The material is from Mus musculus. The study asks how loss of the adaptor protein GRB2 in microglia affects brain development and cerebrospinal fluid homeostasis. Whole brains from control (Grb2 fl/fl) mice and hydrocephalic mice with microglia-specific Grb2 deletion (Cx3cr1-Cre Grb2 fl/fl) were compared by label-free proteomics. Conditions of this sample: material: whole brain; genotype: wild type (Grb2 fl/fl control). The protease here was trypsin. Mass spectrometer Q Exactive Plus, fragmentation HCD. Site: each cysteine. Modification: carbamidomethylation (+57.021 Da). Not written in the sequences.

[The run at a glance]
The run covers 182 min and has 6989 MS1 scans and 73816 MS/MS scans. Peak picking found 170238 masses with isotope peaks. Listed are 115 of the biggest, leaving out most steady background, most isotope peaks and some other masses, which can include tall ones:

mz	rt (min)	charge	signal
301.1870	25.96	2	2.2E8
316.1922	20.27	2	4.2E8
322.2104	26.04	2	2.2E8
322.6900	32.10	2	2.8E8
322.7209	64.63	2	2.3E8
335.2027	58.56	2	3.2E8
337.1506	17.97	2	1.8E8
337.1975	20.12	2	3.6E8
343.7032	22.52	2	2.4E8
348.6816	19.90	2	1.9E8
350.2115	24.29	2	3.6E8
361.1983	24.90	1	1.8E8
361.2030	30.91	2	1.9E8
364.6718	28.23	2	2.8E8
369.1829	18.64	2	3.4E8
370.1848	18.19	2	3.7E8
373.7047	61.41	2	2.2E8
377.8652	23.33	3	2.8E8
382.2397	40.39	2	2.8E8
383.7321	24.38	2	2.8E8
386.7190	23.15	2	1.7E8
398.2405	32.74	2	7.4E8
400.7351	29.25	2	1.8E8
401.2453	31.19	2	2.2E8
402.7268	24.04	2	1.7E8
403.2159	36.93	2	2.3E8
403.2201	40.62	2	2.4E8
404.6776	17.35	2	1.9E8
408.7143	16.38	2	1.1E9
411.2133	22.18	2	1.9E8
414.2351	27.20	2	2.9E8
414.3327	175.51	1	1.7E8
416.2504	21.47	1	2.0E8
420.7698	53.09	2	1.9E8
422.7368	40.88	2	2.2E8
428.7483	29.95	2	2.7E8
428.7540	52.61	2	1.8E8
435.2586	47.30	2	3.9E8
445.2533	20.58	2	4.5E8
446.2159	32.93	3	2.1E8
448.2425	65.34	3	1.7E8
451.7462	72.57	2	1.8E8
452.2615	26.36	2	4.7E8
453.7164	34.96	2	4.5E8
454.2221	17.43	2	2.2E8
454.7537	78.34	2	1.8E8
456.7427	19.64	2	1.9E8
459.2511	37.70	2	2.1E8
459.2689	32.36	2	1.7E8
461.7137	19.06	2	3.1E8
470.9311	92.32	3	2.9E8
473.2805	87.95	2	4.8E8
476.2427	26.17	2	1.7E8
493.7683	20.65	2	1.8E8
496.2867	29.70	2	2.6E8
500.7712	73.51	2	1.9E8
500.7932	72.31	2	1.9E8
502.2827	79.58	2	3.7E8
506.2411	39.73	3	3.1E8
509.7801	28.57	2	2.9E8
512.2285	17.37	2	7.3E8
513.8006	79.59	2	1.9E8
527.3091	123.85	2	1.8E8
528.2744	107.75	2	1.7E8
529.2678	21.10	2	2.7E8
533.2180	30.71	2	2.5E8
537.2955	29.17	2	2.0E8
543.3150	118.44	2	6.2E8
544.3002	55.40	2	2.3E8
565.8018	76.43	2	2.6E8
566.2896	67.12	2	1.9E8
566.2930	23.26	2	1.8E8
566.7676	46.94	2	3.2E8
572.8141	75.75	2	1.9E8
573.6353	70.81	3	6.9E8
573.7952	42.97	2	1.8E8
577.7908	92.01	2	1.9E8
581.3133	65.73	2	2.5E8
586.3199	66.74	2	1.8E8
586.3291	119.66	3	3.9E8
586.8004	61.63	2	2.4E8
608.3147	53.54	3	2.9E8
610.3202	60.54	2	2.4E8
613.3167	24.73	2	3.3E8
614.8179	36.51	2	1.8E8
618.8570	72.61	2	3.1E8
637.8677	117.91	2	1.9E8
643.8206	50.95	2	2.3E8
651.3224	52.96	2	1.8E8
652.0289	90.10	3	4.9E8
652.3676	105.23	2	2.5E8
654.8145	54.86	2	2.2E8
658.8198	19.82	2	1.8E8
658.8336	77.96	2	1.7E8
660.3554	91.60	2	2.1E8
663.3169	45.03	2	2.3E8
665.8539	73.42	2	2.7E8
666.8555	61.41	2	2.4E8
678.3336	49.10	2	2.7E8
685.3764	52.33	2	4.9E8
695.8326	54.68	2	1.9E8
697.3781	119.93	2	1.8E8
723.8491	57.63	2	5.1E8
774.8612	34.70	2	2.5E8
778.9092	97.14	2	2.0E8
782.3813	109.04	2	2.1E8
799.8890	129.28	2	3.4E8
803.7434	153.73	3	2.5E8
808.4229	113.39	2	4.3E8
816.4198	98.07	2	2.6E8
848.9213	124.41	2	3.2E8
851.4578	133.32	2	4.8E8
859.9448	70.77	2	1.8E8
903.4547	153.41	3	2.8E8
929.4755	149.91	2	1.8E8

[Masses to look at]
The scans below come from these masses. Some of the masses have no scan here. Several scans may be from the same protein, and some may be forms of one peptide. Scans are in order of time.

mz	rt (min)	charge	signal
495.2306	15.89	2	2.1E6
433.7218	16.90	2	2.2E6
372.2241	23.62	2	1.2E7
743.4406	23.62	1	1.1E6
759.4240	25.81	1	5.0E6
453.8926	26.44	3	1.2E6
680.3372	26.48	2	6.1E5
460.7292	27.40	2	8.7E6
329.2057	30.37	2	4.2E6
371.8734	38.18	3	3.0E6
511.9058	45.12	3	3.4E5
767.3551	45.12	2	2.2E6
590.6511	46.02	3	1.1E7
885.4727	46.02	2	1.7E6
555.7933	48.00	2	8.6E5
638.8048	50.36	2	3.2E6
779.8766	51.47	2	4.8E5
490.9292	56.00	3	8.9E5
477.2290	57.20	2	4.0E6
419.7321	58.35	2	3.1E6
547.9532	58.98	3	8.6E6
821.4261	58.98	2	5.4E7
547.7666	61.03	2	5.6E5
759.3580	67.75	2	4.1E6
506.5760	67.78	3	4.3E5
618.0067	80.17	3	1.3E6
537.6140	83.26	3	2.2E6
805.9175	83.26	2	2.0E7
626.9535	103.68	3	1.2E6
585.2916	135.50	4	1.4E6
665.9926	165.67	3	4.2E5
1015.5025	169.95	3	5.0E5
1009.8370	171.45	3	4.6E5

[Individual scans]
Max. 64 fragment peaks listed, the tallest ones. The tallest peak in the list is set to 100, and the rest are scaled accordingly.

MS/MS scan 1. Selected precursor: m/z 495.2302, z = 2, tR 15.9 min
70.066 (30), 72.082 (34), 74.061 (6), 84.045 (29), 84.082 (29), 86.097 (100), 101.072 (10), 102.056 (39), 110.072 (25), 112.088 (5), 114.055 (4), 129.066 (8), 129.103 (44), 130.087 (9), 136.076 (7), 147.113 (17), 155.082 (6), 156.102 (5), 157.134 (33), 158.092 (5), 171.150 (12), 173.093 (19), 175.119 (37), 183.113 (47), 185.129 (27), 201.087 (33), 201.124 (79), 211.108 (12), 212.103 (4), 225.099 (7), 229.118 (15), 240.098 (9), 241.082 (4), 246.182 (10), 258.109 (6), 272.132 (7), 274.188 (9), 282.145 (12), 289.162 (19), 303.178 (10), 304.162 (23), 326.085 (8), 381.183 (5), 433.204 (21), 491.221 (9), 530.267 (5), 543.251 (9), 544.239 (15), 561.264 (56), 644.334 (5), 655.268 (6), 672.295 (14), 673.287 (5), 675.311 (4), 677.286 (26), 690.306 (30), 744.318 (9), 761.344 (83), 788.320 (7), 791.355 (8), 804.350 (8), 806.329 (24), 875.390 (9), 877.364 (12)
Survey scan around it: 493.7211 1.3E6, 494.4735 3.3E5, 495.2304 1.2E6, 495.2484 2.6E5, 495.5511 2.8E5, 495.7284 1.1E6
Peptide: EVAEQEER
How sure: near certain, 99%
Runners-up: -
Source protein: a variant or close relative of Epsin-2 (Epn2, Q8CHU3)
Ion assignments:
| m/z | ion |
|---|---|
| 761.34 | y6 |
| 201.12 | a2 |
| 561.26 | y4 |
| 102.06 | a1 |
| 175.12 | y1 |
| 72.08 | immonium V |
| 201.09 | AE internal |
| 690.31 | y5 |
| 84.05 | immonium E-H2O |
| 304.16 | y2 |
| 433.20 | y3 |
| 173.09 | AE-CO internal |
| 544.24 | y4-NH3 |
| 229.12 | b2 |
| 672.30 | y5-H2O |
| 211.11 | b2-H2O |
| 282.15 | b3-H2O |
| 101.07 | immonium Q |
| 240.10 | EQ-H2O internal |
| 543.25 | y4-H2O |
| 744.32 | y6-NH3 |
| 272.13 | y4-H2O^2 |
| 258.11 | EQ internal |
| 158.09 | y1-NH3 |
| 112.09 | immonium R-NH3 |

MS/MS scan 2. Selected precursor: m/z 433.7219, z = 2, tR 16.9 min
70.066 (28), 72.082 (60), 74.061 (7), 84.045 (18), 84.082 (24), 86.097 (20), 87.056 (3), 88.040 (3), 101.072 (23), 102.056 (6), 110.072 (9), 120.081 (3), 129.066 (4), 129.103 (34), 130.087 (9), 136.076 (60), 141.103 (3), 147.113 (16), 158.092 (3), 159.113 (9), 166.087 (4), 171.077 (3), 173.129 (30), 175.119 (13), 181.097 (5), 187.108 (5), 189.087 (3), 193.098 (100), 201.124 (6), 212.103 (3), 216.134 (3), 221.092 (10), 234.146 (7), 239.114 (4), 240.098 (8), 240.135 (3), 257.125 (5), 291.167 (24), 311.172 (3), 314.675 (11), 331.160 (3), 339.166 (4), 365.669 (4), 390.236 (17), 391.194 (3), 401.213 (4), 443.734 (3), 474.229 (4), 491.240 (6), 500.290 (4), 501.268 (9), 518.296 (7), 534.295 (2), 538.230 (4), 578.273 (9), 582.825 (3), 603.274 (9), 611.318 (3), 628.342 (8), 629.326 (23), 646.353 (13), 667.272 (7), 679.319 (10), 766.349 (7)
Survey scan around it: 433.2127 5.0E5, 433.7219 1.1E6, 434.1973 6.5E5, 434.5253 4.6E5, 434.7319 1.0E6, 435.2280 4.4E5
Peptide: GYQQVGSK
How sure: near certain, 99%
Runners-up: -
Source protein: Protein disulfide isomerase Creld1 (Creld1, Q91XD7)
Ion assignments:
| m/z | ion |
|---|---|
| 193.10 | a2 |
| 72.08 | immonium V |
| 136.08 | immonium Y |
| 129.10 | y1-H2O |
| 84.08 | immonium K-NH3 |
| 291.17 | y3 |
| 629.33 | y6-NH3 |
| 101.07 | immonium Q |
| 84.05 | immonium Q-NH3 |
| 390.24 | y4 |
| 147.11 | y1 |
| 646.35 | y6 |
| 314.68 | y6-H2O^2 |
| 221.09 | b2 |
| 501.27 | y5-NH3 |
| 130.09 | y1-NH3 |
| 628.34 | y6-H2O |
| 518.30 | y5 |
| 234.15 | y2 |
| 257.13 | QQ internal |
| 187.11 | y4-NH3^2 |
| 216.13 | y2-H2O |

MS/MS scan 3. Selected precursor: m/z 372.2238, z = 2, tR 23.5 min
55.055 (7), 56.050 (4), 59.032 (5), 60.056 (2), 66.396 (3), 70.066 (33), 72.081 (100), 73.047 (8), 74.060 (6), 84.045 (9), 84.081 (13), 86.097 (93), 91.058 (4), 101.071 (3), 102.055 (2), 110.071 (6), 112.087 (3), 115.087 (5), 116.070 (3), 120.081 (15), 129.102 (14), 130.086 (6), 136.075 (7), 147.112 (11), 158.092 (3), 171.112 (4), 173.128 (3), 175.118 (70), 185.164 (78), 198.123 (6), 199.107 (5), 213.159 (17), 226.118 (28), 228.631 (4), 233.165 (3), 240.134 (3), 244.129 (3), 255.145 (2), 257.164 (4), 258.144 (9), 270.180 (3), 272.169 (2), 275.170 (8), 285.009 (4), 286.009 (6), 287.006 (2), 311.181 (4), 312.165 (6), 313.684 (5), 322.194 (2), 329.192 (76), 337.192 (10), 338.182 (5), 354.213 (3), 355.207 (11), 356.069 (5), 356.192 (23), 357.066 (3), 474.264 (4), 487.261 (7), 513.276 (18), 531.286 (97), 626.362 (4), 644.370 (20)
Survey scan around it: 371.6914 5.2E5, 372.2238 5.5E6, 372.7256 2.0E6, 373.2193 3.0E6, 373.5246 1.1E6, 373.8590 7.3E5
Peptide: VLGTPTR
How sure: very likely, 90%
Runners-up: -
Source protein: Glycogen synthase kinase-3 beta (Gsk3b, Q9WV60) (or a close relative)
Ion assignments:
| m/z | ion |
|---|---|
| 72.08 | immonium V |
| 531.29 | y5 |
| 86.10 | immonium L/I |
| 185.16 | a2 |
| 175.12 | y1 |
| 70.07 | immonium P |
| 356.19 | y3-NH3 |
| 644.37 | y6 |
| 513.28 | y5-H2O |
| 213.16 | b2 |
| 355.21 | y3-H2O |
| 74.06 | immonium T |
| 199.11 | TP internal |
| 313.68 | y6-H2O^2 |
| 228.63 | y4-H2O^2 |
| 474.26 | y4 |
| 626.36 | y6-H2O |
| 171.11 | LG internal |
| 158.09 | y1-NH3 |
| 112.09 | immonium R-NH3 |
| 270.18 | b3 |

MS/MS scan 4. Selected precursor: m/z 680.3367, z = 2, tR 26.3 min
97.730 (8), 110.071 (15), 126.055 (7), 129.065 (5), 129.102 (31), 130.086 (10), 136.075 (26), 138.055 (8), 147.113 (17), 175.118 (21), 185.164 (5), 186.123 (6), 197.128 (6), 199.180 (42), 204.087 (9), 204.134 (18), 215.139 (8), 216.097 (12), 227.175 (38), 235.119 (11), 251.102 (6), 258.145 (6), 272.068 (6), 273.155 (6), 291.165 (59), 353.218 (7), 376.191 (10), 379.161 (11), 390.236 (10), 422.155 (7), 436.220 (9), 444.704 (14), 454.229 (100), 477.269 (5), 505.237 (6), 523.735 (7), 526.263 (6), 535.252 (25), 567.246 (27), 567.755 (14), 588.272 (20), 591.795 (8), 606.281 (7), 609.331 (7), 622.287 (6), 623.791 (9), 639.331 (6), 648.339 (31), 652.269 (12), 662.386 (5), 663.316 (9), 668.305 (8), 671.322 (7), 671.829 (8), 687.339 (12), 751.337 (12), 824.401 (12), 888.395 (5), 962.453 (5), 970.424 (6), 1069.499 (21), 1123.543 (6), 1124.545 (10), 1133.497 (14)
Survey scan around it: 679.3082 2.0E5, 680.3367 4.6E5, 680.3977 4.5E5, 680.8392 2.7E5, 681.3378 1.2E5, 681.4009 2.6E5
Peptide: LLSGTHVM[Oxidation]EGSGR
How sure: near certain, 99%
Runners-up: -
Source protein: Plasma membrane calcium-transporting ATPase 2 (Atp2b2, Q9R0K7) (or a close relative)
Ion assignments:
| m/z | ion |
|---|---|
| 199.18 | a2 |
| 227.18 | b2 |
| 648.34 | p-CH4SO^2 |
| 567.25 | y11^2 |
| 535.25 | y11-CH4SO^2 |
| 1069.50 | y11-CH4SO |
| 175.12 | y1 |
| 588.27 | y6-CH4SO |
| 110.07 | immonium H |
| 444.70 | y8^2 |
| 1133.50 | y11 |
| 652.27 | y6 |
| 751.34 | y7 |
| 687.34 | y7-CH4SO |
| 824.40 | y8-CH4SO |
| 376.19 | y4 |
| 623.79 | y12^2 |
| 671.83 | p-NH3^2 |
| 591.80 | y12-CH4SO^2 |
| 671.32 | p-H2O^2 |
| 609.33 | b6 |
| 523.74 | y10^2 |
| 353.22 | b4-H2O |
| 258.15 | LSG internal |
| 505.24 | y5 |
| 888.40 | y8 |

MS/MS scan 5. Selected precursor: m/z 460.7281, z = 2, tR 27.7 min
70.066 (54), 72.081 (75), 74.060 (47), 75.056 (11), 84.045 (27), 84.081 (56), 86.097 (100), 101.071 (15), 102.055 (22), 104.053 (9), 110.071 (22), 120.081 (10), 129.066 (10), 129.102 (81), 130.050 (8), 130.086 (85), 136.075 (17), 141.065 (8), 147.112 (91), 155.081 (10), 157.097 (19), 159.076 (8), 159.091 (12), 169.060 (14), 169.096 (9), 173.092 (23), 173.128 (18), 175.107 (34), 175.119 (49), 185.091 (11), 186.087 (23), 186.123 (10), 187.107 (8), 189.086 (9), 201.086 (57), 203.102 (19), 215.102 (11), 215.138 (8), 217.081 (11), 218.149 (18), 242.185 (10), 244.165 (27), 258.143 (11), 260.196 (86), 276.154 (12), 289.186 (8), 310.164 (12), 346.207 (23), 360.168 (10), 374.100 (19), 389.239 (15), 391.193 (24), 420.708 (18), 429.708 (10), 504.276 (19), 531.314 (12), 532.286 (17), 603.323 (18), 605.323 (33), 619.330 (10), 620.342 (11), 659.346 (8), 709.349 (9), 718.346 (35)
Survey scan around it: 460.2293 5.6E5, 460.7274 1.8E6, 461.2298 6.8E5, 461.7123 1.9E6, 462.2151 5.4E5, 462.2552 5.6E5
Peptide: TTDAWGAAK
How sure: near certain, 99%
Runners-up: -
Source protein: Epsin-2 (Epn2, Q8CHU3)
Ion assignments:
| m/z | ion |
|---|---|
| 147.11 | y1 |
| 130.09 | y1-NH3 |
| 129.10 | y1-H2O |
| 84.08 | immonium K-NH3 |
| 74.06 | a1 |
| 718.35 | y7 |
| 175.11 | a2 |
| 346.21 | y4 |
| 203.10 | b2 |
| 603.32 | y6 |
| 218.15 | y2 |
| 532.29 | y5 |
| 159.09 | immonium W |
| 185.09 | b2-H2O |
| 289.19 | y3 |

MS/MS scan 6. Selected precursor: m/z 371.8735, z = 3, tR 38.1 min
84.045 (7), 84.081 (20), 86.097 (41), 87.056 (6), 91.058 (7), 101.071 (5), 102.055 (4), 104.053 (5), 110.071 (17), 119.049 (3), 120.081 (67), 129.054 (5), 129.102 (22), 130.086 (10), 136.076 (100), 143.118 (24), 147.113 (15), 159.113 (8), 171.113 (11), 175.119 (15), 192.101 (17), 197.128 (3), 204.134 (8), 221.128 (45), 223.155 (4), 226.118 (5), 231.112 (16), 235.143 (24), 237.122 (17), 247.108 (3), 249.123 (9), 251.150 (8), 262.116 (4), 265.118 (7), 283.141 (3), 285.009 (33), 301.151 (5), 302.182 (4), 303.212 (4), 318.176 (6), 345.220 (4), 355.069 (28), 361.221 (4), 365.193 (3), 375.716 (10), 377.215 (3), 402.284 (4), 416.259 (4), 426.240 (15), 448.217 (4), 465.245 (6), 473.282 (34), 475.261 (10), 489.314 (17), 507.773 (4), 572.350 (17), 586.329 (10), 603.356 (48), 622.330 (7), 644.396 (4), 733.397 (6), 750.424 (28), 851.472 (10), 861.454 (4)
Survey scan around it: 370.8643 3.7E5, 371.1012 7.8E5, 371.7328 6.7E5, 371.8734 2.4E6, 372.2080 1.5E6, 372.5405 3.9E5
Peptide: VYTFNSVRK
How sure: near certain, 99%
Runners-up: -
Source protein: Plasma membrane calcium-transporting ATPase 2 (Atp2b2, Q9R0K7) (or a close relative)
Ion assignments:
| m/z | ion |
|---|---|
| 136.08 | immonium Y |
| 120.08 | immonium F |
| 603.36 | y5 |
| 221.13 | TF-CO internal |
| 750.42 | y6 |
| 235.14 | a2 |
| 129.10 | y1-H2O |
| 84.08 | immonium K-NH3 |
| 489.31 | y4 |
| 237.12 | YT-CO internal |
| 231.11 | TF-H2O internal |
| 147.11 | y1 |
| 426.24 | y7^2 |
| 130.09 | y1-NH3 |
| 586.33 | y5-NH3 |
| 851.47 | y7 |
| 375.72 | y6^2 |
| 249.12 | TF internal |
| 265.12 | YT internal |
| 733.40 | y6-NH3 |
| 87.06 | immonium N |
| 301.15 | NSV internal |
| 448.22 | FNSV internal |
| 303.21 | y2 |
| 302.18 | y5^2 |
| 402.28 | y3 |
| 262.12 | FN internal |
| 507.77 | y8^2 |
| 247.11 | YT-H2O internal |
| 283.14 | NSV-H2O internal |

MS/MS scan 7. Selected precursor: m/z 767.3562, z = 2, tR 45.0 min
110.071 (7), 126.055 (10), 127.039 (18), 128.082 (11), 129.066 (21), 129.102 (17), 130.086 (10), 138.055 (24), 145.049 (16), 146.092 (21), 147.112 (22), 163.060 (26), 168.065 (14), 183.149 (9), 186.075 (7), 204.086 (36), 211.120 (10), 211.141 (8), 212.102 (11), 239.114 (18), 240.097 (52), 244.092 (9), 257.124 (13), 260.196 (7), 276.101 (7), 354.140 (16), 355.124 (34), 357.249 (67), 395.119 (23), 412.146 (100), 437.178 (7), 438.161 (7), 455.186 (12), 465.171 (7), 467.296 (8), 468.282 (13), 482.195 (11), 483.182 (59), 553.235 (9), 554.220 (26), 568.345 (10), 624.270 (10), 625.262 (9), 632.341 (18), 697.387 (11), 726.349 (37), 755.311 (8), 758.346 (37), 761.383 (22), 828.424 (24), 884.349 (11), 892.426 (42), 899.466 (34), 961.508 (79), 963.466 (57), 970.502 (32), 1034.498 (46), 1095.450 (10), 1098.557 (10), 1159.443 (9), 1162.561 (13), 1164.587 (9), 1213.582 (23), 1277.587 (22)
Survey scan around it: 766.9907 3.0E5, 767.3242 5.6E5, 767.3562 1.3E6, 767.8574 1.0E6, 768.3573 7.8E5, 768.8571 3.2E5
Peptide: QQDGAAAMEM[Oxidation]QPLK
How sure: near certain, 99%
Runners-up: -
Source protein: Plasma membrane calcium-transporting ATPase 2 (Atp2b2, Q9R0K7)
Ion assignments:
| m/z | ion |
|---|---|
| 412.15 | b4-NH3 |
| 357.25 | y3 |
| 483.18 | b5-NH3 |
| 963.47 | y8 |
| 240.10 | b2-NH3 |
| 1034.50 | y9 |
| 892.43 | y7 |
| 758.35 | p-H2O^2 |
| 899.47 | y8-CH4SO |
| 355.12 | b3-NH3 |
| 970.50 | y9-CH4SO |
| 554.22 | b6-NH3 |
| 828.42 | y7-CH4SO |
| 1213.58 | y12-CH4SO |
| 1277.59 | y12 |
| 761.38 | y6 |
| 147.11 | y1 |
| 129.07 | GA internal |
| 239.11 | b2-H2O |
| 632.34 | y5 |
| 129.10 | y1-H2O |
| 354.14 | b3-H2O |
| 257.12 | b2 |
| 468.28 | y4-NH3 |
| 1162.56 | y11 |
| 697.39 | y6-CH4SO |
| 884.35 | b9-H2O |
| 482.20 | b5-H2O |
| 1098.56 | y11-CH4SO |
| 130.09 | y1-NH3 |
| 624.27 | b7-H2O |
| 568.35 | y5-CH4SO |
| 625.26 | b7-NH3 |
| 553.24 | b6-H2O |
| 244.09 | QD internal |
| 1159.44 | b11-H2O |
| 467.30 | y4-H2O |
| 755.31 | b8-H2O |
| 260.20 | y2 |
| 276.10 | M[Oxidation]Q internal |

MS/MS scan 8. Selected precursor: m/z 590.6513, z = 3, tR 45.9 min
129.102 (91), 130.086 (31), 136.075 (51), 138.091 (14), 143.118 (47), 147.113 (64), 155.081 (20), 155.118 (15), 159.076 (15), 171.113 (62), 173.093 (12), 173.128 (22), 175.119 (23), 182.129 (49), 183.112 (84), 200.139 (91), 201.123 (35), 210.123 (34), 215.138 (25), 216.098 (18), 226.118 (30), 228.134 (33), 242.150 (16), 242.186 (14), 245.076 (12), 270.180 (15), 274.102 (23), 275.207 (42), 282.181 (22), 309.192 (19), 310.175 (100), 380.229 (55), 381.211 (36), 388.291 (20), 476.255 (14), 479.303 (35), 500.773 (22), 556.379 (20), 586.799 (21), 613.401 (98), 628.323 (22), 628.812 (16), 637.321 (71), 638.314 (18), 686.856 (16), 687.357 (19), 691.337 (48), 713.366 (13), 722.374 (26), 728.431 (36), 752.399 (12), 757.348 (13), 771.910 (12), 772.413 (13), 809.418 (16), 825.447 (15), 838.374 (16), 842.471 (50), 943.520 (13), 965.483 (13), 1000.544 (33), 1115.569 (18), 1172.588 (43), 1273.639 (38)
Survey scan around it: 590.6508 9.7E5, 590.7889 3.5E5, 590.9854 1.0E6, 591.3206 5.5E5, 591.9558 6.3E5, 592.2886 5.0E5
Peptide: QVVAVTGDGTNDGPALKK
How sure: near certain, 99%
Runners-up: -
Source protein: Plasma membrane calcium-transporting ATPase 2 (Atp2b2, Q9R0K7) (or a close relative)
Ion assignments:
| m/z | ion |
|---|---|
| 310.18 | b3-NH3 |
| 613.40 | y6 |
| 129.10 | y1-H2O |
| 200.14 | a2 |
| 183.11 | VT-H2O internal |
| 637.32 | y13^2 |
| 147.11 | y1 |
| 171.11 | VA internal |
| 380.23 | b4-H2O |
| 842.47 | y8 |
| 143.12 | VA-CO internal |
| 1172.59 | y12 |
| 275.21 | y2 |
| 1273.64 | y13 |
| 728.43 | y7 |
| 381.21 | b4-NH3 |
| 201.12 | VT internal |
| 210.12 | b2-H2O |
| 228.13 | b2 |
| 1000.54 | y10 |
| 130.09 | y1-NH3 |
| 226.12 | GPA internal |
| 722.37 | y15^2 |
| 274.10 | TGD internal |
| 173.13 | VT-CO internal |
| 282.18 | PAL internal |
| 500.77 | y10^2 |
| 586.80 | y12^2 |
| 388.29 | y3 |
| 556.38 | y5 |
| 155.08 | GP internal |
| 687.36 | y14^2 isotope |
| 309.19 | b3-H2O |
| 216.10 | TN internal |
| 1115.57 | y11 |
| 628.81 | y13-NH3^2 |
| 809.42 | b9-H2O |
| 686.86 | y14^2 |
| 825.45 | y8-NH3 |
| 270.18 | y5-NH3^2 |
| 159.08 | TG internal |
| 242.19 | LK internal |
| 713.37 | y15-H2O^2 |
| 943.52 | y9 |
| 772.41 | y16^2 isotope |
| 752.40 | b8-H2O |
| 771.91 | y16^2 |

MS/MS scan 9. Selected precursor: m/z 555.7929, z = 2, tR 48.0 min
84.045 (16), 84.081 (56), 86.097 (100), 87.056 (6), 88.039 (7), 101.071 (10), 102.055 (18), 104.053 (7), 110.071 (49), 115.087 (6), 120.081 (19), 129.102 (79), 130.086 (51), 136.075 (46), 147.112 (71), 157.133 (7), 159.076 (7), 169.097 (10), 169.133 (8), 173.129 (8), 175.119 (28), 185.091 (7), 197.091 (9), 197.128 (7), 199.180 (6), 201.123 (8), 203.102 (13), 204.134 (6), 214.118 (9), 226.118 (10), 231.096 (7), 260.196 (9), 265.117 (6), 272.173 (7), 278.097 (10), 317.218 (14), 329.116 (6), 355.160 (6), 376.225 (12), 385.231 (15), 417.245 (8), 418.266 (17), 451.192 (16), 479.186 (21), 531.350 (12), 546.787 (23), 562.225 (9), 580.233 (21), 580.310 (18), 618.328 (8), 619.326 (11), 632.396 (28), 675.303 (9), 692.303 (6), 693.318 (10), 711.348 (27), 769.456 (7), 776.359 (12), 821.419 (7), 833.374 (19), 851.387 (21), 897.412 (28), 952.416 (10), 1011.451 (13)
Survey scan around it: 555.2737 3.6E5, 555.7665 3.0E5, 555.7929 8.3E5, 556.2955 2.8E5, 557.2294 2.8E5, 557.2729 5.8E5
Peptide: [Gln->pyro-Glu]-QTEHTLTGLK
How sure: near certain, 99%
Runners-up: -
Source protein: Fibronectin type III and SPRY domain-containing protein 1 (Fsd1, Q7TPM6)
Ion assignments:
| m/z | ion |
|---|---|
| 86.10 | immonium L/I |
| 129.10 | y1-H2O |
| 147.11 | y1 |
| 84.08 | immonium K-NH3 |
| 130.09 | y1-NH3 |
| 110.07 | immonium H |
| 632.40 | y6 |
| 546.79 | p-H2O^2 |
| 580.23 | b5 |
| 851.39 | b8 |
| 479.19 | b4 |
| 833.37 | b8-H2O |
| 102.06 | immonium E |
| 418.27 | y4 |
| 84.05 | a1 |
| 451.19 | a4 |
| 385.23 | y7^2 |
| 317.22 | y3 |
| 203.10 | TE-CO internal |
| 776.36 | b7-H2O |
| 531.35 | y5 |
| 376.23 | y7-H2O^2 |
| 693.32 | b6 |
| 101.07 | immonium Q |
| 260.20 | y2 |
| 562.23 | b5-H2O |
| 675.30 | b6-H2O |
| 769.46 | y7 |
| 231.10 | TE internal |
| 159.08 | TG internal |
| 185.09 | a2 |

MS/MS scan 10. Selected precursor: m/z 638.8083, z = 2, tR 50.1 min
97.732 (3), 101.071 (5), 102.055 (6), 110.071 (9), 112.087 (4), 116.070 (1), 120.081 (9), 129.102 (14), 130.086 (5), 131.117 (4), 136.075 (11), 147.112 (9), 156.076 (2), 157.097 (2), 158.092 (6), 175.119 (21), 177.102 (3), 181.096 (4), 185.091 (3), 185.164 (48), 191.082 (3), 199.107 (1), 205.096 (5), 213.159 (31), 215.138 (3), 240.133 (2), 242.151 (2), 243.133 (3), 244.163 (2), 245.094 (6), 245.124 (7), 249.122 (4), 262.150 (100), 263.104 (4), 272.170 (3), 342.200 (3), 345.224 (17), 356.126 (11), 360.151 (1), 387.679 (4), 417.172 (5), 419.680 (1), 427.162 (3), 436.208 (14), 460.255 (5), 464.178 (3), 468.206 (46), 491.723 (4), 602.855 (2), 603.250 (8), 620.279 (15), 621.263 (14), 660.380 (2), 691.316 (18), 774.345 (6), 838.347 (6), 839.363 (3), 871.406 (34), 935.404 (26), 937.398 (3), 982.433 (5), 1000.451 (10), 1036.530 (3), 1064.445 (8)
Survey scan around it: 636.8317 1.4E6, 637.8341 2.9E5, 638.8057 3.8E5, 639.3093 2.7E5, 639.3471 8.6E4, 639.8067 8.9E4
Peptide: VIEPM[Oxidation]ACDGLR
How sure: very likely, 90%
Runners-up: -
Source protein: Plasma membrane calcium-transporting ATPase 2 (Atp2b2, Q9R0K7)
Ion assignments:
| m/z | ion |
|---|---|
| 185.16 | a2 |
| 468.21 | y8^2 |
| 871.41 | y8-CH4SO |
| 213.16 | b2 |
| 935.40 | y8 |
| 175.12 | y1 |
| 691.32 | y6 |
| 345.22 | y3 |
| 620.28 | y5 |
| 436.21 | y8-CH4SO^2 |
| 1000.45 | y9-CH4SO |
| 1064.45 | y9 |
| 603.25 | y5-NH3 |
| 245.09 | PM[Oxidation] internal |
| 158.09 | y1-NH3 |
| 102.06 | immonium E |
| 838.35 | y7 |
| 460.26 | y4 |
| 112.09 | immonium R-NH3 |
| 387.68 | y7-CH4SO^2 |
| 215.14 | IE-CO internal |
| 243.13 | IE internal |
| 342.20 | b3 |
| 419.68 | y7^2 |

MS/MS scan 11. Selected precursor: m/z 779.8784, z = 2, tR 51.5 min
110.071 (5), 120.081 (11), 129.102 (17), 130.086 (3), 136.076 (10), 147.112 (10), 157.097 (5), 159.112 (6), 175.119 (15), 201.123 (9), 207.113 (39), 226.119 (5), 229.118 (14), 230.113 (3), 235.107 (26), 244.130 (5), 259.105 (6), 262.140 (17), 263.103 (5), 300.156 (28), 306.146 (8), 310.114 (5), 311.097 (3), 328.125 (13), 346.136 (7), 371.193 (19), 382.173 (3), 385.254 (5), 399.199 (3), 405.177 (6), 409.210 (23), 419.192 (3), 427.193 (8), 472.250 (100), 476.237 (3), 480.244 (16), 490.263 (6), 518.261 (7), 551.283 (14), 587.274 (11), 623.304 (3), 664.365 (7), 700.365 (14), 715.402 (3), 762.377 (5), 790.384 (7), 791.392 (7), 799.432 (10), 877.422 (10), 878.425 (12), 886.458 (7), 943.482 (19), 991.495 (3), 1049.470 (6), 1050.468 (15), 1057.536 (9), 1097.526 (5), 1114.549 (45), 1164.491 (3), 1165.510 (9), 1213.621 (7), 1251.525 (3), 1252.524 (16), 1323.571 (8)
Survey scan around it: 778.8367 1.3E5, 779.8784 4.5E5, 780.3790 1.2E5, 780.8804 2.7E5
Peptide: SGGGSVGNGSVLDPAER
How sure: near certain, 99%
Runners-up: -
Source protein: Isoform PLEC-0,1C of Plectin (Plec, Q9QXS1-6)
Ion assignments:
| m/z | ion |
|---|---|
| 472.25 | y4 |
| 1114.55 | y11 |
| 943.48 | y9 |
| 175.12 | y1 |
| 700.37 | y6 |
| 328.13 | b5-H2O |
| 587.27 | y5 |
| 799.43 | y7 |
| 1057.54 | y10 |
| 427.19 | b6-H2O |
| 346.14 | b5 |
| 1213.62 | y12 |
| 886.46 | y8 |
| 259.11 | b4 |
| 1097.53 | y11-NH3 |
| 226.12 | GSV-H2O internal |
| 244.13 | GSV internal |

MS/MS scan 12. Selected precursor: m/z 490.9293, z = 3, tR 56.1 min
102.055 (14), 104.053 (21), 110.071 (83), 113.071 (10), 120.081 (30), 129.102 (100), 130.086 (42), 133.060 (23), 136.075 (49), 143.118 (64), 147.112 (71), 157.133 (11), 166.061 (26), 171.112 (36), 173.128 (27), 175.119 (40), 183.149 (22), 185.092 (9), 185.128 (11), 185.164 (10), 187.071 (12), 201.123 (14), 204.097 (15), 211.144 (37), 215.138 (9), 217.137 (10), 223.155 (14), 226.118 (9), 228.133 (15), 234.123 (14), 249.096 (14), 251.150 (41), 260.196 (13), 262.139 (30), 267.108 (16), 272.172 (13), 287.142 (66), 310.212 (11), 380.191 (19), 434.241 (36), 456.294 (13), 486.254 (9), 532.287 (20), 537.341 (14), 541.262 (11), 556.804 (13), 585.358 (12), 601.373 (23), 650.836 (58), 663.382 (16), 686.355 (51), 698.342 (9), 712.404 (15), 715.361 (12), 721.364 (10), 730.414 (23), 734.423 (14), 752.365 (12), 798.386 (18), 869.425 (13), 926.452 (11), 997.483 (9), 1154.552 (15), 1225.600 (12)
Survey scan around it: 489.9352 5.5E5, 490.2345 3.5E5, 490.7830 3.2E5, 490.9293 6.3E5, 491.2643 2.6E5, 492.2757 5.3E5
Peptide: VAGMLQRPDQLDK
How sure: near certain, 99%
Runners-up: -
Source protein: Exocyst complex component 3 (Exoc3, Q6KAR6)
Ion assignments:
| m/z | ion |
|---|---|
| 129.10 | y1-H2O |
| 147.11 | y1 |
| 143.12 | a2 |
| 650.84 | y11^2 |
| 686.36 | y12^2 |
| 130.09 | y1-NH3 |
| 171.11 | b2 |
| 262.14 | y2 |
| 104.05 | immonium M |
| 228.13 | b3 |
| 556.80 | y9^2 |
| 715.36 | y6 |
| 486.25 | y4-NH3 |

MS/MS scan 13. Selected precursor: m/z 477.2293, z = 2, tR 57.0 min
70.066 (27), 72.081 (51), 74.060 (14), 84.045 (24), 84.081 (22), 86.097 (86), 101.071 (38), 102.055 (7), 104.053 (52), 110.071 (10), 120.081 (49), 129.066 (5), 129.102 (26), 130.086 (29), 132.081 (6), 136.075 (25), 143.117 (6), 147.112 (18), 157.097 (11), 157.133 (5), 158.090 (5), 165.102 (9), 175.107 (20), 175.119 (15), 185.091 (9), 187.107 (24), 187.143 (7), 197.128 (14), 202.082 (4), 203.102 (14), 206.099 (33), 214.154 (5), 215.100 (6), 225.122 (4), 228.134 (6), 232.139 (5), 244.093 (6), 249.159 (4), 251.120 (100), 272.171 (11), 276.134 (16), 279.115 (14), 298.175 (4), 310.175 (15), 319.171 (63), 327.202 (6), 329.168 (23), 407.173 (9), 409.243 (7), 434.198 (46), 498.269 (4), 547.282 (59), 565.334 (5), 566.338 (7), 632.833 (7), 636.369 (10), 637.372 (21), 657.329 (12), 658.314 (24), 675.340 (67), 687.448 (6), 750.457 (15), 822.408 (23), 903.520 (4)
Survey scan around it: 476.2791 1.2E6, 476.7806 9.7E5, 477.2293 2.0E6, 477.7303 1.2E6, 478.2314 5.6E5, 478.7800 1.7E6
Peptide: MFQIDSGR
How sure: near certain, 99%
Runners-up: -
Source protein: Plasma membrane calcium-transporting ATPase 2 (Atp2b2, Q9R0K7)
Ion assignments:
| m/z | ion |
|---|---|
| 251.12 | a2 |
| 86.10 | immonium L/I |
| 675.34 | y6 |
| 319.17 | y3 |
| 547.28 | y5 |
| 104.05 | immonium M |
| 120.08 | immonium F |
| 434.20 | y4 |
| 101.07 | immonium Q |
| 658.31 | y6-NH3 |
| 84.05 | immonium Q-NH3 |
| 329.17 | y6-H2O^2 |
| 822.41 | y7 |
| 276.13 | FQ internal |
| 175.12 | y1 |
| 279.12 | b2 |
| 657.33 | y6-H2O |
| 407.17 | b3 |
| 158.09 | y1-NH3 |
| 232.14 | y2 |

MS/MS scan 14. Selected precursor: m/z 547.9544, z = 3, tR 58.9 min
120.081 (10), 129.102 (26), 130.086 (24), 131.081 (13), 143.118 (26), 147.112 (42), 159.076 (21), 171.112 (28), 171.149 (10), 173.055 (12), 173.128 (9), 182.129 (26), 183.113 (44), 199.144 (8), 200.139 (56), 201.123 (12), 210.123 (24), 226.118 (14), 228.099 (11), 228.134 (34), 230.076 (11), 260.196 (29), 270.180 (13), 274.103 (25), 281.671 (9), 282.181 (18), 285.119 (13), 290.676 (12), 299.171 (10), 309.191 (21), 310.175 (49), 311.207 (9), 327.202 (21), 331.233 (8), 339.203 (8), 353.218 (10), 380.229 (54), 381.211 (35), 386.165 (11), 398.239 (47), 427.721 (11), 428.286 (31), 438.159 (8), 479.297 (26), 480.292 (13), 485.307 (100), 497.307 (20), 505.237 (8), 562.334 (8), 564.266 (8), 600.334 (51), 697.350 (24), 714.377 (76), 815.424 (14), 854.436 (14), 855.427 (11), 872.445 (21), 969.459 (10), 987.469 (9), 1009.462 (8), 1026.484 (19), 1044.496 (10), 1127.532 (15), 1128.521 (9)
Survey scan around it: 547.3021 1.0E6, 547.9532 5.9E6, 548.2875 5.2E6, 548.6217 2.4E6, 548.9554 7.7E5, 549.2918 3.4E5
Compared with scan 8, the neutral mass is about 128.09 Da lighter. Recurring here: that scan's b2 and y1. Moved by the same mass: that scan's y3 to 260.20 (y2 here), y5 to 428.29 (y4 here), y6 to 485.31 (y5 here), y7 to 600.33 (y6 here), y8 to 714.38 (y7 here).
Peptide: QVVAVTGDGTNDGPALK
How sure: near certain, 99%
Runners-up: -
Source protein: Plasma membrane calcium-transporting ATPase 2 (Atp2b2, Q9R0K7) (or a close relative)
Ion assignments:
| m/z | ion |
|---|---|
| 485.31 | y5 |
| 714.38 | y7 |
| 200.14 | a2 |
| 380.23 | b4-H2O |
| 600.33 | y6 |
| 310.18 | b3-NH3 |
| 398.24 | b4 |
| 183.11 | VT-H2O internal |
| 147.11 | y1 |
| 381.21 | b4-NH3 |
| 228.13 | b2 |
| 428.29 | y4 |
| 260.20 | y2 |
| 171.11 | VA internal |
| 143.12 | VA-CO internal |
| 479.30 | b5-H2O |
| 129.10 | y1-H2O |
| 274.10 | TGD internal |
| 130.09 | y1-NH3 |
| 210.12 | b2-H2O |
| 697.35 | y7-NH3 |
| 159.08 | TG internal |
| 327.20 | b3 |
| 309.19 | b3-H2O |
| 872.45 | y9 |
| 497.31 | b5 |
| 1026.48 | y11-H2O |
| 282.18 | PAL internal |
| 1127.53 | y12-H2O |
| 226.12 | GPA internal |
| 815.42 | y8 |
| 854.44 | y9-H2O |
| 131.08 | TG-CO internal |
| 270.18 | VVA internal |
| 201.12 | VT internal |
| 173.06 | GD internal |
| 427.72 | y9-H2O^2 |
| 230.08 | ND internal |
| 171.15 | VV-CO internal |
| 1044.50 | y11 |
| 969.46 | y10-H2O |
| 173.13 | VT-CO internal |
| 1128.52 | y12-NH3 |
| 987.47 | y10 |
| 331.23 | y3 |
| 564.27 | y12-H2O^2 |
| 339.20 | GPAL internal |
| 199.14 | VV internal |

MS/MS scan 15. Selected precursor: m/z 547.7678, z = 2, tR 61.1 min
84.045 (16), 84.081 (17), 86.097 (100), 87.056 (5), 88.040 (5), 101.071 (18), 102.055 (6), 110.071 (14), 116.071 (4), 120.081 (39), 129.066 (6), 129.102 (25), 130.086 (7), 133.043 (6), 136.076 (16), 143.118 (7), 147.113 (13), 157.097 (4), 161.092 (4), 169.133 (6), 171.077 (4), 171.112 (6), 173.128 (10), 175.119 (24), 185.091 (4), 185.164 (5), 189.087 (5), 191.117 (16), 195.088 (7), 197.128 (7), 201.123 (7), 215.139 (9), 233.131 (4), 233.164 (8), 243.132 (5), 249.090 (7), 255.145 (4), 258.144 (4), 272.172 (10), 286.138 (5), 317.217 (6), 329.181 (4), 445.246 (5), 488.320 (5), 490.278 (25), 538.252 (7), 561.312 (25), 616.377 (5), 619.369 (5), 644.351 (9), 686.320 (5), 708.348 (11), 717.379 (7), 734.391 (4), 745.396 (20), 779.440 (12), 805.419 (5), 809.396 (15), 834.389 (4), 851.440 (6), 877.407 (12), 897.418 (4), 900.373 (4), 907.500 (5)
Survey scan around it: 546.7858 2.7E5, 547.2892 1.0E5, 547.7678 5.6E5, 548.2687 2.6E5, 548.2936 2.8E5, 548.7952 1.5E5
Peptide: DGITM[Oxidation]APAFR
How sure: near certain, 99%
Runners-up: -
Source protein: Fibronectin type III and SPRY domain-containing protein 1 (Fsd1, Q7TPM6)
Ion assignments:
| m/z | ion |
|---|---|
| 86.10 | immonium L/I |
| 120.08 | immonium F |
| 561.31 | y5 |
| 490.28 | y4 |
| 175.12 | y1 |
| 745.40 | y7-CH4SO |
| 809.40 | y7 |
| 708.35 | y6 |
| 644.35 | y6-CH4SO |
| 88.04 | a1 |
| 286.14 | b3 |
| 258.14 | a3 |

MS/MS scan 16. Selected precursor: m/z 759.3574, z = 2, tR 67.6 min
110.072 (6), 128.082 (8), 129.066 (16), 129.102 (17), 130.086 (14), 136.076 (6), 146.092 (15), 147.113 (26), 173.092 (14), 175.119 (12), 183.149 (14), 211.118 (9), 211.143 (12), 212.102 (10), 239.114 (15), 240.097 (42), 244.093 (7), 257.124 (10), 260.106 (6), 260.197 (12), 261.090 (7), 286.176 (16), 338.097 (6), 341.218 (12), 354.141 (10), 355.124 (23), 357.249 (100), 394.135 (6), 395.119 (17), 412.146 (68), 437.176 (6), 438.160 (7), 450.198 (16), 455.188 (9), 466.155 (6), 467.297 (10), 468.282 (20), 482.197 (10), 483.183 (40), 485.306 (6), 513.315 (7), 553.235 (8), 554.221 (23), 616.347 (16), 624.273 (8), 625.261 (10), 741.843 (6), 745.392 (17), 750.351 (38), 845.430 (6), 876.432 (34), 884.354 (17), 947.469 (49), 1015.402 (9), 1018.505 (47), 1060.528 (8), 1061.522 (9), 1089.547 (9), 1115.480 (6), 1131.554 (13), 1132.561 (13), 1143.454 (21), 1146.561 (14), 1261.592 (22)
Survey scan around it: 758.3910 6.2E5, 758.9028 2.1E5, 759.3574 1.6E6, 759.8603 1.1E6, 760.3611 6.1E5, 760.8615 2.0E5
Against scan 7, the neutral mass is about 16.00 Da lighter. The peaks in common include scan 7's b2, y1, y2 and y3. Moved by the same mass: scan 7's y5 to 616.35, y6 to 745.39, y7 to 876.43, y8 to 947.47, y9 to 1018.51.
Peptide: QQDGAAAMEMQPLK
How sure: near certain, 99%
Runners-up: -
Source protein: Plasma membrane calcium-transporting ATPase 2 (Atp2b2, Q9R0K7)
Ion assignments:
| m/z | ion |
|---|---|
| 357.25 | y3 |
| 412.15 | b4-NH3 |
| 947.47 | y8 |
| 1018.51 | y9 |
| 240.10 | b2-NH3 |
| 483.18 | b5-NH3 |
| 750.35 | p-H2O^2 |
| 876.43 | y7 |
| 147.11 | y1 |
| 355.12 | b3-NH3 |
| 554.22 | b6-NH3 |
| 1261.59 | y12 |
| 1143.45 | b11-H2O |
| 468.28 | y4-NH3 |
| 745.39 | y6 |
| 884.35 | b9-H2O |
| 129.10 | y1-H2O |
| 616.35 | y5 |
| 129.07 | GA internal |
| 239.11 | b2-H2O |
| 183.15 | PL-CO internal |
| 130.09 | y1-NH3 |
| 1146.56 | y11 |
| 211.14 | PL internal |
| 260.20 | y2 |
| 354.14 | b3-H2O |
| 625.26 | b7-NH3 |
| 257.12 | b2 |
| 467.30 | y4-H2O |
| 482.20 | b5-H2O |
| 1015.40 | b10-H2O |
| 1089.55 | y10 |
| 624.27 | b7-H2O |
| 553.24 | b6-H2O |
| 244.09 | QD internal |
| 261.09 | ME internal |
| 260.11 | MQ internal |
| 485.31 | y4 |

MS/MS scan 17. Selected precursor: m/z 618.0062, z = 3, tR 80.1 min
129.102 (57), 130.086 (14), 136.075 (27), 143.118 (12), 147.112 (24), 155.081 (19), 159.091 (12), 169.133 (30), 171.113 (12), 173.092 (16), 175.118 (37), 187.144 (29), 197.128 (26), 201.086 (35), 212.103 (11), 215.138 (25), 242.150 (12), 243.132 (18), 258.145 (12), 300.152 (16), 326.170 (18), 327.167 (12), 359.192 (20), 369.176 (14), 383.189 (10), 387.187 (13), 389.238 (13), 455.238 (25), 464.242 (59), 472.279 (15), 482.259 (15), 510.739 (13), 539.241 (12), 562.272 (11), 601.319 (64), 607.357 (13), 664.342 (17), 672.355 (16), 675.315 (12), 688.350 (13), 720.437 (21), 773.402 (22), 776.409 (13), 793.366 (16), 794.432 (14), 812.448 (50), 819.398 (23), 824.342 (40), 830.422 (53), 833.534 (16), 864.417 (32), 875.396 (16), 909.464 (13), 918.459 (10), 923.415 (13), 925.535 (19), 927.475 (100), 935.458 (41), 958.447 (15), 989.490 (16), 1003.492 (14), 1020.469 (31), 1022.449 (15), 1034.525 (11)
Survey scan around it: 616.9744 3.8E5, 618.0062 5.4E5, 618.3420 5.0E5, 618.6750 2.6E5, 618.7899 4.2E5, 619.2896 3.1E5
Peptide: LKTSPVEGLPGTAPDLEK
How sure: very likely, 90%
Runners-up: -
Source protein: Plasma membrane calcium-transporting ATPase 2 (Atp2b2, Q9R0K7)
Ion assignments:
| m/z | ion |
|---|---|
| 927.48 | y9 |
| 601.32 | y5 |
| 464.24 | y9^2 |
| 129.10 | y1-H2O |
| 830.42 | y8 |
| 812.45 | b8 |
| 455.24 | y9-H2O^2 |
| 147.11 | y1 |
| 773.40 | y7 |
| 925.54 | b9 |
| 326.17 | PVE internal |
| 672.36 | y6 |
| 794.43 | b8-H2O |
| 130.09 | y1-NH3 |
| 389.24 | y3 |
| 909.46 | y9-H2O |
| 327.17 | PGTA internal |
| 539.24 | PGTAPD internal |
| 258.15 | y2-H2O |
| 383.19 | PVEG internal |
Another precursor seems to contribute: AEVAAEFLNDR/2 at m/z 617.81, with y1 175.12, b2 201.09, b3 300.15, y5 664.34, y7 864.42, y8 935.46, y9 1034.53

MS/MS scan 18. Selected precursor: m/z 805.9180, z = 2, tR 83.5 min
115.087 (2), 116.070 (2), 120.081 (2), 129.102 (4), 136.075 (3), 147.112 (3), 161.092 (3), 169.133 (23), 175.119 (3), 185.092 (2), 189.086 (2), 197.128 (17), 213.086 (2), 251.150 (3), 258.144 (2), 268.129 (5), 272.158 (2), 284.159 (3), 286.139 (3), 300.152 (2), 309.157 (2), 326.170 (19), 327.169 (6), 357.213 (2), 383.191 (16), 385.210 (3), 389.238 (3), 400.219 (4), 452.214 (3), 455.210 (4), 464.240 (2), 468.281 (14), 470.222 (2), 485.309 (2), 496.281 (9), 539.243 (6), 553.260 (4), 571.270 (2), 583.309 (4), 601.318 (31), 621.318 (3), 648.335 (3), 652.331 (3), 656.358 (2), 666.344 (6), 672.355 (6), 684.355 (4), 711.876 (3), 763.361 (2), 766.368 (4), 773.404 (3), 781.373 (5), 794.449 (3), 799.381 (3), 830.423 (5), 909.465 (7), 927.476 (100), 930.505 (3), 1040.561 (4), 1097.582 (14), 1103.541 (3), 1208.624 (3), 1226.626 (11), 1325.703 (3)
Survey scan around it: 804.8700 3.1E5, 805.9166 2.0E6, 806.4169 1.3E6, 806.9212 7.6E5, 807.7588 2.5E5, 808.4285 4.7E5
Against scan 17, the neutral mass is about 241.18 Da lighter. Shared peaks include that scan's y1, y3, y5, y6, y7, y8, y9 and y9^2. Shifted by that mass: scan 17's b8 to 571.27 (b6 here), b9 to 684.36 (b7 here).
Peptide: TSPVEGLPGTAPDLEK
How sure: near certain, 99%
Runners-up: -
Source protein: Plasma membrane calcium-transporting ATPase 2 (Atp2b2, Q9R0K7)
Ion assignments:
| m/z | ion |
|---|---|
| 927.48 | y9 |
| 601.32 | y5 |
| 169.13 | PV-CO internal |
| 326.17 | PVE internal |
| 197.13 | PV internal |
| 383.19 | PVEG internal |
| 1097.58 | y11 |
| 1226.63 | y12 |
| 909.47 | y9-H2O |
| 672.36 | y6 |
| 539.24 | PGTAPD internal |
| 666.34 | b7-H2O |
| 268.13 | b3-H2O |
| 830.42 | y8 |
| 684.36 | b7 |
| 583.31 | y5-H2O |
| 129.10 | y1-H2O |
| 1040.56 | y10 |
| 455.21 | PDLE internal |
| 553.26 | b6-H2O |
| 389.24 | y3 |
| 711.88 | y14^2 |
| 147.11 | y1 |
| 773.40 | y7 |
| 286.14 | b3 |
| 385.21 | b4 |
| 284.16 | SPV internal |
| 1208.62 | y12-H2O |
| 1325.70 | y13 |
| 161.09 | a2 |
| 357.21 | a4 |
| 656.36 | a7 |
| 189.09 | b2 |
| 213.09 | PD internal |
| 185.09 | SP internal |
| 571.27 | b6 |
| 300.15 | EGL internal |
| 464.24 | y9^2 |
| 258.14 | a3 |

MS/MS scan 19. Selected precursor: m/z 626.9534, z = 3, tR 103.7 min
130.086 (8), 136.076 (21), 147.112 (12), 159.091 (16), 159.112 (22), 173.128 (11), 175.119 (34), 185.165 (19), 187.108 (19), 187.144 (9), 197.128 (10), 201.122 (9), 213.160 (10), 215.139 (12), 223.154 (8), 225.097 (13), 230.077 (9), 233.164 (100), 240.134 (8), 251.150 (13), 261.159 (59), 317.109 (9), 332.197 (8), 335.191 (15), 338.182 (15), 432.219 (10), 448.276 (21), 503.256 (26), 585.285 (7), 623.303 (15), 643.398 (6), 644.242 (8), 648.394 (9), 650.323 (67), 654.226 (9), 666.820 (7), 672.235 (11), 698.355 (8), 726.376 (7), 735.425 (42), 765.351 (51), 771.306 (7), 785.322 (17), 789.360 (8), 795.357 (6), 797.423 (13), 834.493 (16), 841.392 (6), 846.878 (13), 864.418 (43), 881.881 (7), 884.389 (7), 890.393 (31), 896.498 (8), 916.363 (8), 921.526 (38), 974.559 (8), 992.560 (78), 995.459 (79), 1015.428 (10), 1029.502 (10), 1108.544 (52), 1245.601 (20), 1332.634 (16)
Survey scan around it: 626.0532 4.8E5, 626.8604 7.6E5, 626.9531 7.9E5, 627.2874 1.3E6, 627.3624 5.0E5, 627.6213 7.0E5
Peptide: VSDNMSHLMVDFAQER
How sure: near certain, 99%
Runners-up: -
Source protein: Fibronectin type III and SPRY domain-containing protein 1 (Fsd1, Q7TPM6)
Ion assignments:
| m/z | ion |
|---|---|
| 995.46 | y8 |
| 650.32 | y5 |
| 1108.54 | y9 |
| 765.35 | y6 |
| 864.42 | y7 |
| 175.12 | y1 |
| 890.39 | y15^2 |
| 503.26 | y4 |
| 159.11 | a2 |
| 1245.60 | y10 |
| 187.11 | b2 |
| 1332.63 | y11 |
| 338.18 | SHL internal |
| 623.30 | y10^2 |
| 225.10 | SH internal |
| 251.15 | HL internal |
| 846.88 | y14^2 |
| 432.22 | y3 |
| 1015.43 | b9 |
| 317.11 | SDN internal |
| 230.08 | DN internal |
| 223.15 | HL-CO internal |
| 789.36 | y13^2 |
| 771.31 | b7 |
| 884.39 | b8 |
| 881.88 | y15-NH3^2 |
| 666.82 | y11^2 |

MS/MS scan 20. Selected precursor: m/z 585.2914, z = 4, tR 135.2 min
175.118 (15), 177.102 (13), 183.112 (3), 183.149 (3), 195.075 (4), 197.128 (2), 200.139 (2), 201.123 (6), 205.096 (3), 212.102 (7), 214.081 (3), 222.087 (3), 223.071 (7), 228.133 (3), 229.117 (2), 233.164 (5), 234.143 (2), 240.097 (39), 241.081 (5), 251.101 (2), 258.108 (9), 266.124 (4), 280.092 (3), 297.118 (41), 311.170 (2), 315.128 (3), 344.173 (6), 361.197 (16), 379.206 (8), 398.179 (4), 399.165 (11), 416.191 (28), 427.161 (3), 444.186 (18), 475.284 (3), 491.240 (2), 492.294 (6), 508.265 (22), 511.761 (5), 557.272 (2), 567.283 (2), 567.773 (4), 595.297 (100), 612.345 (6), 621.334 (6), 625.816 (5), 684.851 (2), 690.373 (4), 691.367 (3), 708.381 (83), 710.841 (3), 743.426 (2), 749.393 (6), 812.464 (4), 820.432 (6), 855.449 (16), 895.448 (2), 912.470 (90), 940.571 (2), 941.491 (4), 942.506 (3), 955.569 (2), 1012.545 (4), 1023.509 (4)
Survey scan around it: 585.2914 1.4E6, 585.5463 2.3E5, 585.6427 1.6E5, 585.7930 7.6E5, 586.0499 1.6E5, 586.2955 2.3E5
Peptide: not identified

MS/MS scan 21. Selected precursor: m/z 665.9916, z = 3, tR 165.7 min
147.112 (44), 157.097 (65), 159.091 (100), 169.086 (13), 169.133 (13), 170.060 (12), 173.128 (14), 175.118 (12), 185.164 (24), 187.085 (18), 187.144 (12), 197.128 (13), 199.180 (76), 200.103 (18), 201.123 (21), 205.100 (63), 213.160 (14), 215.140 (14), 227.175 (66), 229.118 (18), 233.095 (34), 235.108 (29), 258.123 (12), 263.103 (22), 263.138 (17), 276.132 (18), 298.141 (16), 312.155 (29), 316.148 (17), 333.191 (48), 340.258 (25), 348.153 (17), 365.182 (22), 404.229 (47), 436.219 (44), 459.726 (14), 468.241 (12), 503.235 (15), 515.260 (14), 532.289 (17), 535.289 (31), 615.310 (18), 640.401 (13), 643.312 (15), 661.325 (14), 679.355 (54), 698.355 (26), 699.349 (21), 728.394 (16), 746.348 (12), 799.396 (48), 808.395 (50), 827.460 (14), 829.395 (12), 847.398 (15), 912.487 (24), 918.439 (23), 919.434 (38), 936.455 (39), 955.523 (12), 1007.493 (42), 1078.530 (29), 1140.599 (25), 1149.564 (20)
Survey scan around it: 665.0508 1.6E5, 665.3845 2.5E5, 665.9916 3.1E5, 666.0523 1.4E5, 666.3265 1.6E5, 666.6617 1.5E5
Peptide: TMLDSLWAAAQEFQAWK
How sure: near certain, 99%
Runners-up: -
Source protein: Triokinase/FMN cyclase (Tkfc, Q8VC30)
Ion assignments:
| m/z | ion |
|---|---|
| 159.09 | immonium W |
| 205.10 | a2 |
| 679.36 | y5 |
| 808.40 | y6 |
| 333.19 | y2 |
| 404.23 | y3 |
| 147.11 | y1 |
| 1007.49 | y8 |
| 936.46 | y7 |
| 919.43 | y7-NH3 |
| 233.10 | b2 |
| 1078.53 | y9 |
| 918.44 | b8 |
| 201.12 | SL internal |
| 1149.56 | y10 |
| 200.10 | AQ internal |
| 276.13 | FQ internal |
| 229.12 | LD internal |
| 316.15 | LDS internal |
| 532.29 | y4 |
| 298.14 | LDS-H2O internal |
| 643.31 | b6-H2O |
| 847.40 | b7 |
| 459.73 | y7-H2O^2 |
| 173.13 | SL-CO internal |
| 661.33 | b6 |
| 515.26 | y4-NH3 |
| 829.40 | b7-H2O |
| 258.12 | WA internal |
Another precursor seems to contribute: DFLQVIFSFSK/2 at m/z 665.86, with b2 263.10, y4 468.24, y5 615.31, y6 728.39, y7 827.46, y8 955.52

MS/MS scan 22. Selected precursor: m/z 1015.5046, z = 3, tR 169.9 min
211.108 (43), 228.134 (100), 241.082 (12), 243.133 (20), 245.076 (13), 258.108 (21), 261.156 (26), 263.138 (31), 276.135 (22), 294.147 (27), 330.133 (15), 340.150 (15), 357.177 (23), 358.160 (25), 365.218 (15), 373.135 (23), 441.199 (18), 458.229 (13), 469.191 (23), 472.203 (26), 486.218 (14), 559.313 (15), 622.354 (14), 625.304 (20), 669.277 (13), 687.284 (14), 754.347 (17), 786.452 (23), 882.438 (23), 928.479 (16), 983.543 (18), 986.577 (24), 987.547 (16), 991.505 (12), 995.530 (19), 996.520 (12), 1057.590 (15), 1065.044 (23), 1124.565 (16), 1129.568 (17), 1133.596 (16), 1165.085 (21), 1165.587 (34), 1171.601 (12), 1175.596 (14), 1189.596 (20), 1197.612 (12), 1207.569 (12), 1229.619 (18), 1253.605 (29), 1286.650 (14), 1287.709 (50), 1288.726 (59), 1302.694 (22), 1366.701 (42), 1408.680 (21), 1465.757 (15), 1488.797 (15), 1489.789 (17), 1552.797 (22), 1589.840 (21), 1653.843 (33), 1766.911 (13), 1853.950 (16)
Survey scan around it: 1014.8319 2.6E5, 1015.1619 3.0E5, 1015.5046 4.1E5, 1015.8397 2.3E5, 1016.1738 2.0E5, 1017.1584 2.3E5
Peptide: VQEDLEAEFQSLTSVLEELKESMLM[Oxidation]K picked at isotope +2
How sure: very likely, 95%
Runners-up: -
Source protein: Fibronectin type III and SPRY domain-containing protein 1 (Fsd1, Q7TPM6)
Ion assignments:
| m/z | ion |
|---|---|
| 228.13 | b2 |
| 211.11 | b2-NH3 |
| 1366.70 | y11 |
| 1165.59 | y20^2 isotope |
| 1653.84 | y14 |
| 1253.61 | y10 |
| 294.15 | y2 |
| 472.20 | b4 |
| 358.16 | EDL internal |
| 373.14 | QED internal |
| 1065.04 | y18^2 |
| 357.18 | b3 |
| 882.44 | y7 |
| 276.14 | y2-H2O |
| 1302.69 | y11-CH4SO |
| 1552.80 | y13 |
| 1589.84 | y14-CH4SO |
| 258.11 | QE internal |
| 1165.09 | y20^2 |
| 625.30 | y5 |
| 243.13 | LE internal |
| 995.53 | y8 |
| 1229.62 | y21^2 |
| 1489.79 | y13-CH4SO isotope |
| 754.35 | y6 |
| 1129.57 | y19^2 |
| 1853.95 | y16 |
| 1124.57 | y9 |
| 1465.76 | y12 |
| 1488.80 | y13-CH4SO |
| 340.15 | b3-NH3 |
| 486.22 | QEDL internal |
| 245.08 | ED internal |
| 1766.91 | y15 |
| 991.51 | y17^2 |
| 1197.61 | y21-CH4SO^2 |

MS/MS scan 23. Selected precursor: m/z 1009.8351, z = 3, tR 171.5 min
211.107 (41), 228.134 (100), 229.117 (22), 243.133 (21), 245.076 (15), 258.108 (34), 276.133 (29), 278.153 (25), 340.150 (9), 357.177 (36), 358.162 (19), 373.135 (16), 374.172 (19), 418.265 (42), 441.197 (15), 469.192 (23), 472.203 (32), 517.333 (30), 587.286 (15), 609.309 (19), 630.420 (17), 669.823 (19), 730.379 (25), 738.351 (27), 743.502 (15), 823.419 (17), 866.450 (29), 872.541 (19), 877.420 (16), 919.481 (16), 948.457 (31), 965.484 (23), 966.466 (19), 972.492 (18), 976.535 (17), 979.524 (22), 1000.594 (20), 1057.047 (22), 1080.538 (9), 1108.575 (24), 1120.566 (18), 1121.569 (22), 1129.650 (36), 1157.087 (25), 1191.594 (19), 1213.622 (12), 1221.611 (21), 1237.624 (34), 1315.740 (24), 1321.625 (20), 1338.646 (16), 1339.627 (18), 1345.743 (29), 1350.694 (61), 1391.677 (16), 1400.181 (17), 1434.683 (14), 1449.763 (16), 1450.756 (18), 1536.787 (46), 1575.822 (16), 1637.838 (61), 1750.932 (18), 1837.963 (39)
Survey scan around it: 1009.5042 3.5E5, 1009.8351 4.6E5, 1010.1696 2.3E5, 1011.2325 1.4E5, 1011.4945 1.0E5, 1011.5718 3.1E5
Peptide: VQEDLEAEFQSLTSVLEELKESMLMK picked at isotope +1
How sure: near certain, 99%
Runners-up: -
Source protein: Fibronectin type III and SPRY domain-containing protein 1 (Fsd1, Q7TPM6)
Ion assignments:
| m/z | ion |
|---|---|
| 228.13 | b2 |
| 1637.84 | y14 |
| 1350.69 | y11 |
| 1536.79 | y13 |
| 211.11 | b2-NH3 |
| 1837.96 | y16 |
| 357.18 | b3 |
| 1237.62 | y10 |
| 258.11 | QE internal |
| 472.20 | b4 |
| 866.45 | y7 |
| 276.13 | FQ internal |
| 738.35 | y6 |
| 278.15 | y2 |
| 1157.09 | y20^2 |
| 1108.58 | y9 |
| 979.52 | y8 |
| 229.12 | DL internal |
| 1121.57 | y19^2 |
| 1057.05 | y18^2 |
| 1221.61 | y21^2 |
| 243.13 | LE internal |
| 609.31 | y5 |
| 358.16 | EDL internal |
| 1750.93 | y15 |
| 1450.76 | y12 isotope |
| 1400.18 | y24^2 |
| 1391.68 | y24-NH3^2 |
| 919.48 | y16^2 |
| 373.14 | QED internal |
| 1449.76 | y12 |
| 245.08 | ED internal |
| 340.15 | b3-NH3 |

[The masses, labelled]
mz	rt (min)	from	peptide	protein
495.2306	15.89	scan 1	EVAEQEER	a variant or close relative of Epn2
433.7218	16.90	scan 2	GYQQVGSK	Creld1
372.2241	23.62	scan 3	VLGTPTR	Gsk3b (or a close relative)
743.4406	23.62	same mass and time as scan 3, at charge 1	VLGTPTR	Gsk3b (or a close relative)
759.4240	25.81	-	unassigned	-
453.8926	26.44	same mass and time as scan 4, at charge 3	LLSGTHVM[Oxidation]EGSGR	Atp2b2 (or a close relative)
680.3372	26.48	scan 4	LLSGTHVM[Oxidation]EGSGR	Atp2b2 (or a close relative)
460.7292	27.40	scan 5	TTDAWGAAK	Epn2
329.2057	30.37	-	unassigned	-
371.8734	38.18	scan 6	VYTFNSVRK	Atp2b2 (or a close relative)
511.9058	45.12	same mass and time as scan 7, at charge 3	QQDGAAAMEM[Oxidation]QPLK	Atp2b2
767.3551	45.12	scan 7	QQDGAAAMEM[Oxidation]QPLK	Atp2b2
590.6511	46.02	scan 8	QVVAVTGDGTNDGPALKK	Atp2b2 (or a close relative)
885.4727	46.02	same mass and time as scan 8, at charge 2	QVVAVTGDGTNDGPALKK	Atp2b2 (or a close relative)
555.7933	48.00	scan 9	[Gln->pyro-Glu]-QTEHTLTGLK	Fsd1
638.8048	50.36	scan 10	VIEPM[Oxidation]ACDGLR	Atp2b2
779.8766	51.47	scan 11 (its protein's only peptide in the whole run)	SGGGSVGNGSVLDPAER	Plec (rests on one peptide)
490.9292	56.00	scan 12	VAGMLQRPDQLDK	Exoc3
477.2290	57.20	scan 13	MFQIDSGR	Atp2b2
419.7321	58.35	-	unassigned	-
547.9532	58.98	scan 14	QVVAVTGDGTNDGPALK	Atp2b2 (or a close relative)
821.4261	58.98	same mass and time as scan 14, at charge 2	QVVAVTGDGTNDGPALK	Atp2b2 (or a close relative)
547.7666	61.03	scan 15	DGITM[Oxidation]APAFR	Fsd1
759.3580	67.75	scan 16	QQDGAAAMEMQPLK	Atp2b2
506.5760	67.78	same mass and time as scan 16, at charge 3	QQDGAAAMEMQPLK	Atp2b2
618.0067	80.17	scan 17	LKTSPVEGLPGTAPDLEK	Atp2b2
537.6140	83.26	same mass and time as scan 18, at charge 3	TSPVEGLPGTAPDLEK	Atp2b2
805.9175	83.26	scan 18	TSPVEGLPGTAPDLEK	Atp2b2
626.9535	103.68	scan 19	VSDNMSHLMVDFAQER	Fsd1
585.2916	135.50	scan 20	unassigned	-
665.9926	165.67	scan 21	TMLDSLWAAAQEFQAWK	Tkfc
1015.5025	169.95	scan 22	VQEDLEAEFQSLTSVLEELKESMLM[Oxidation]K picked at isotope +2	Fsd1
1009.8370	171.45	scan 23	VQEDLEAEFQSLTSVLEELKESMLMK picked at isotope +1	Fsd1

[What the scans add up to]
- Scans 1 and 5: 2 peptides of Epsin-2 (Epn2, Q8CHU3) or of its close relatives.
- Scans 4, 6, 7, 8, 10, 13, 14, 16, 17 and 18: 9 peptides of Plasma membrane calcium-transporting ATPase 2 (Atp2b2, Q9R0K7). These scans cover residues 60-77, 258-270, 305-318, 554-562, 615-625, 768-785 and 931-938 of its 1198 residues. 4 of the peptides could also come from a close relative.
- Scans 9, 15, 19, 22 and 23: 4 peptides of Fibronectin type III and SPRY domain-containing protein 1 (Fsd1, Q7TPM6). These scans cover residues 43-68, 122-131, 138-153 and 227-236 of its 496 residues.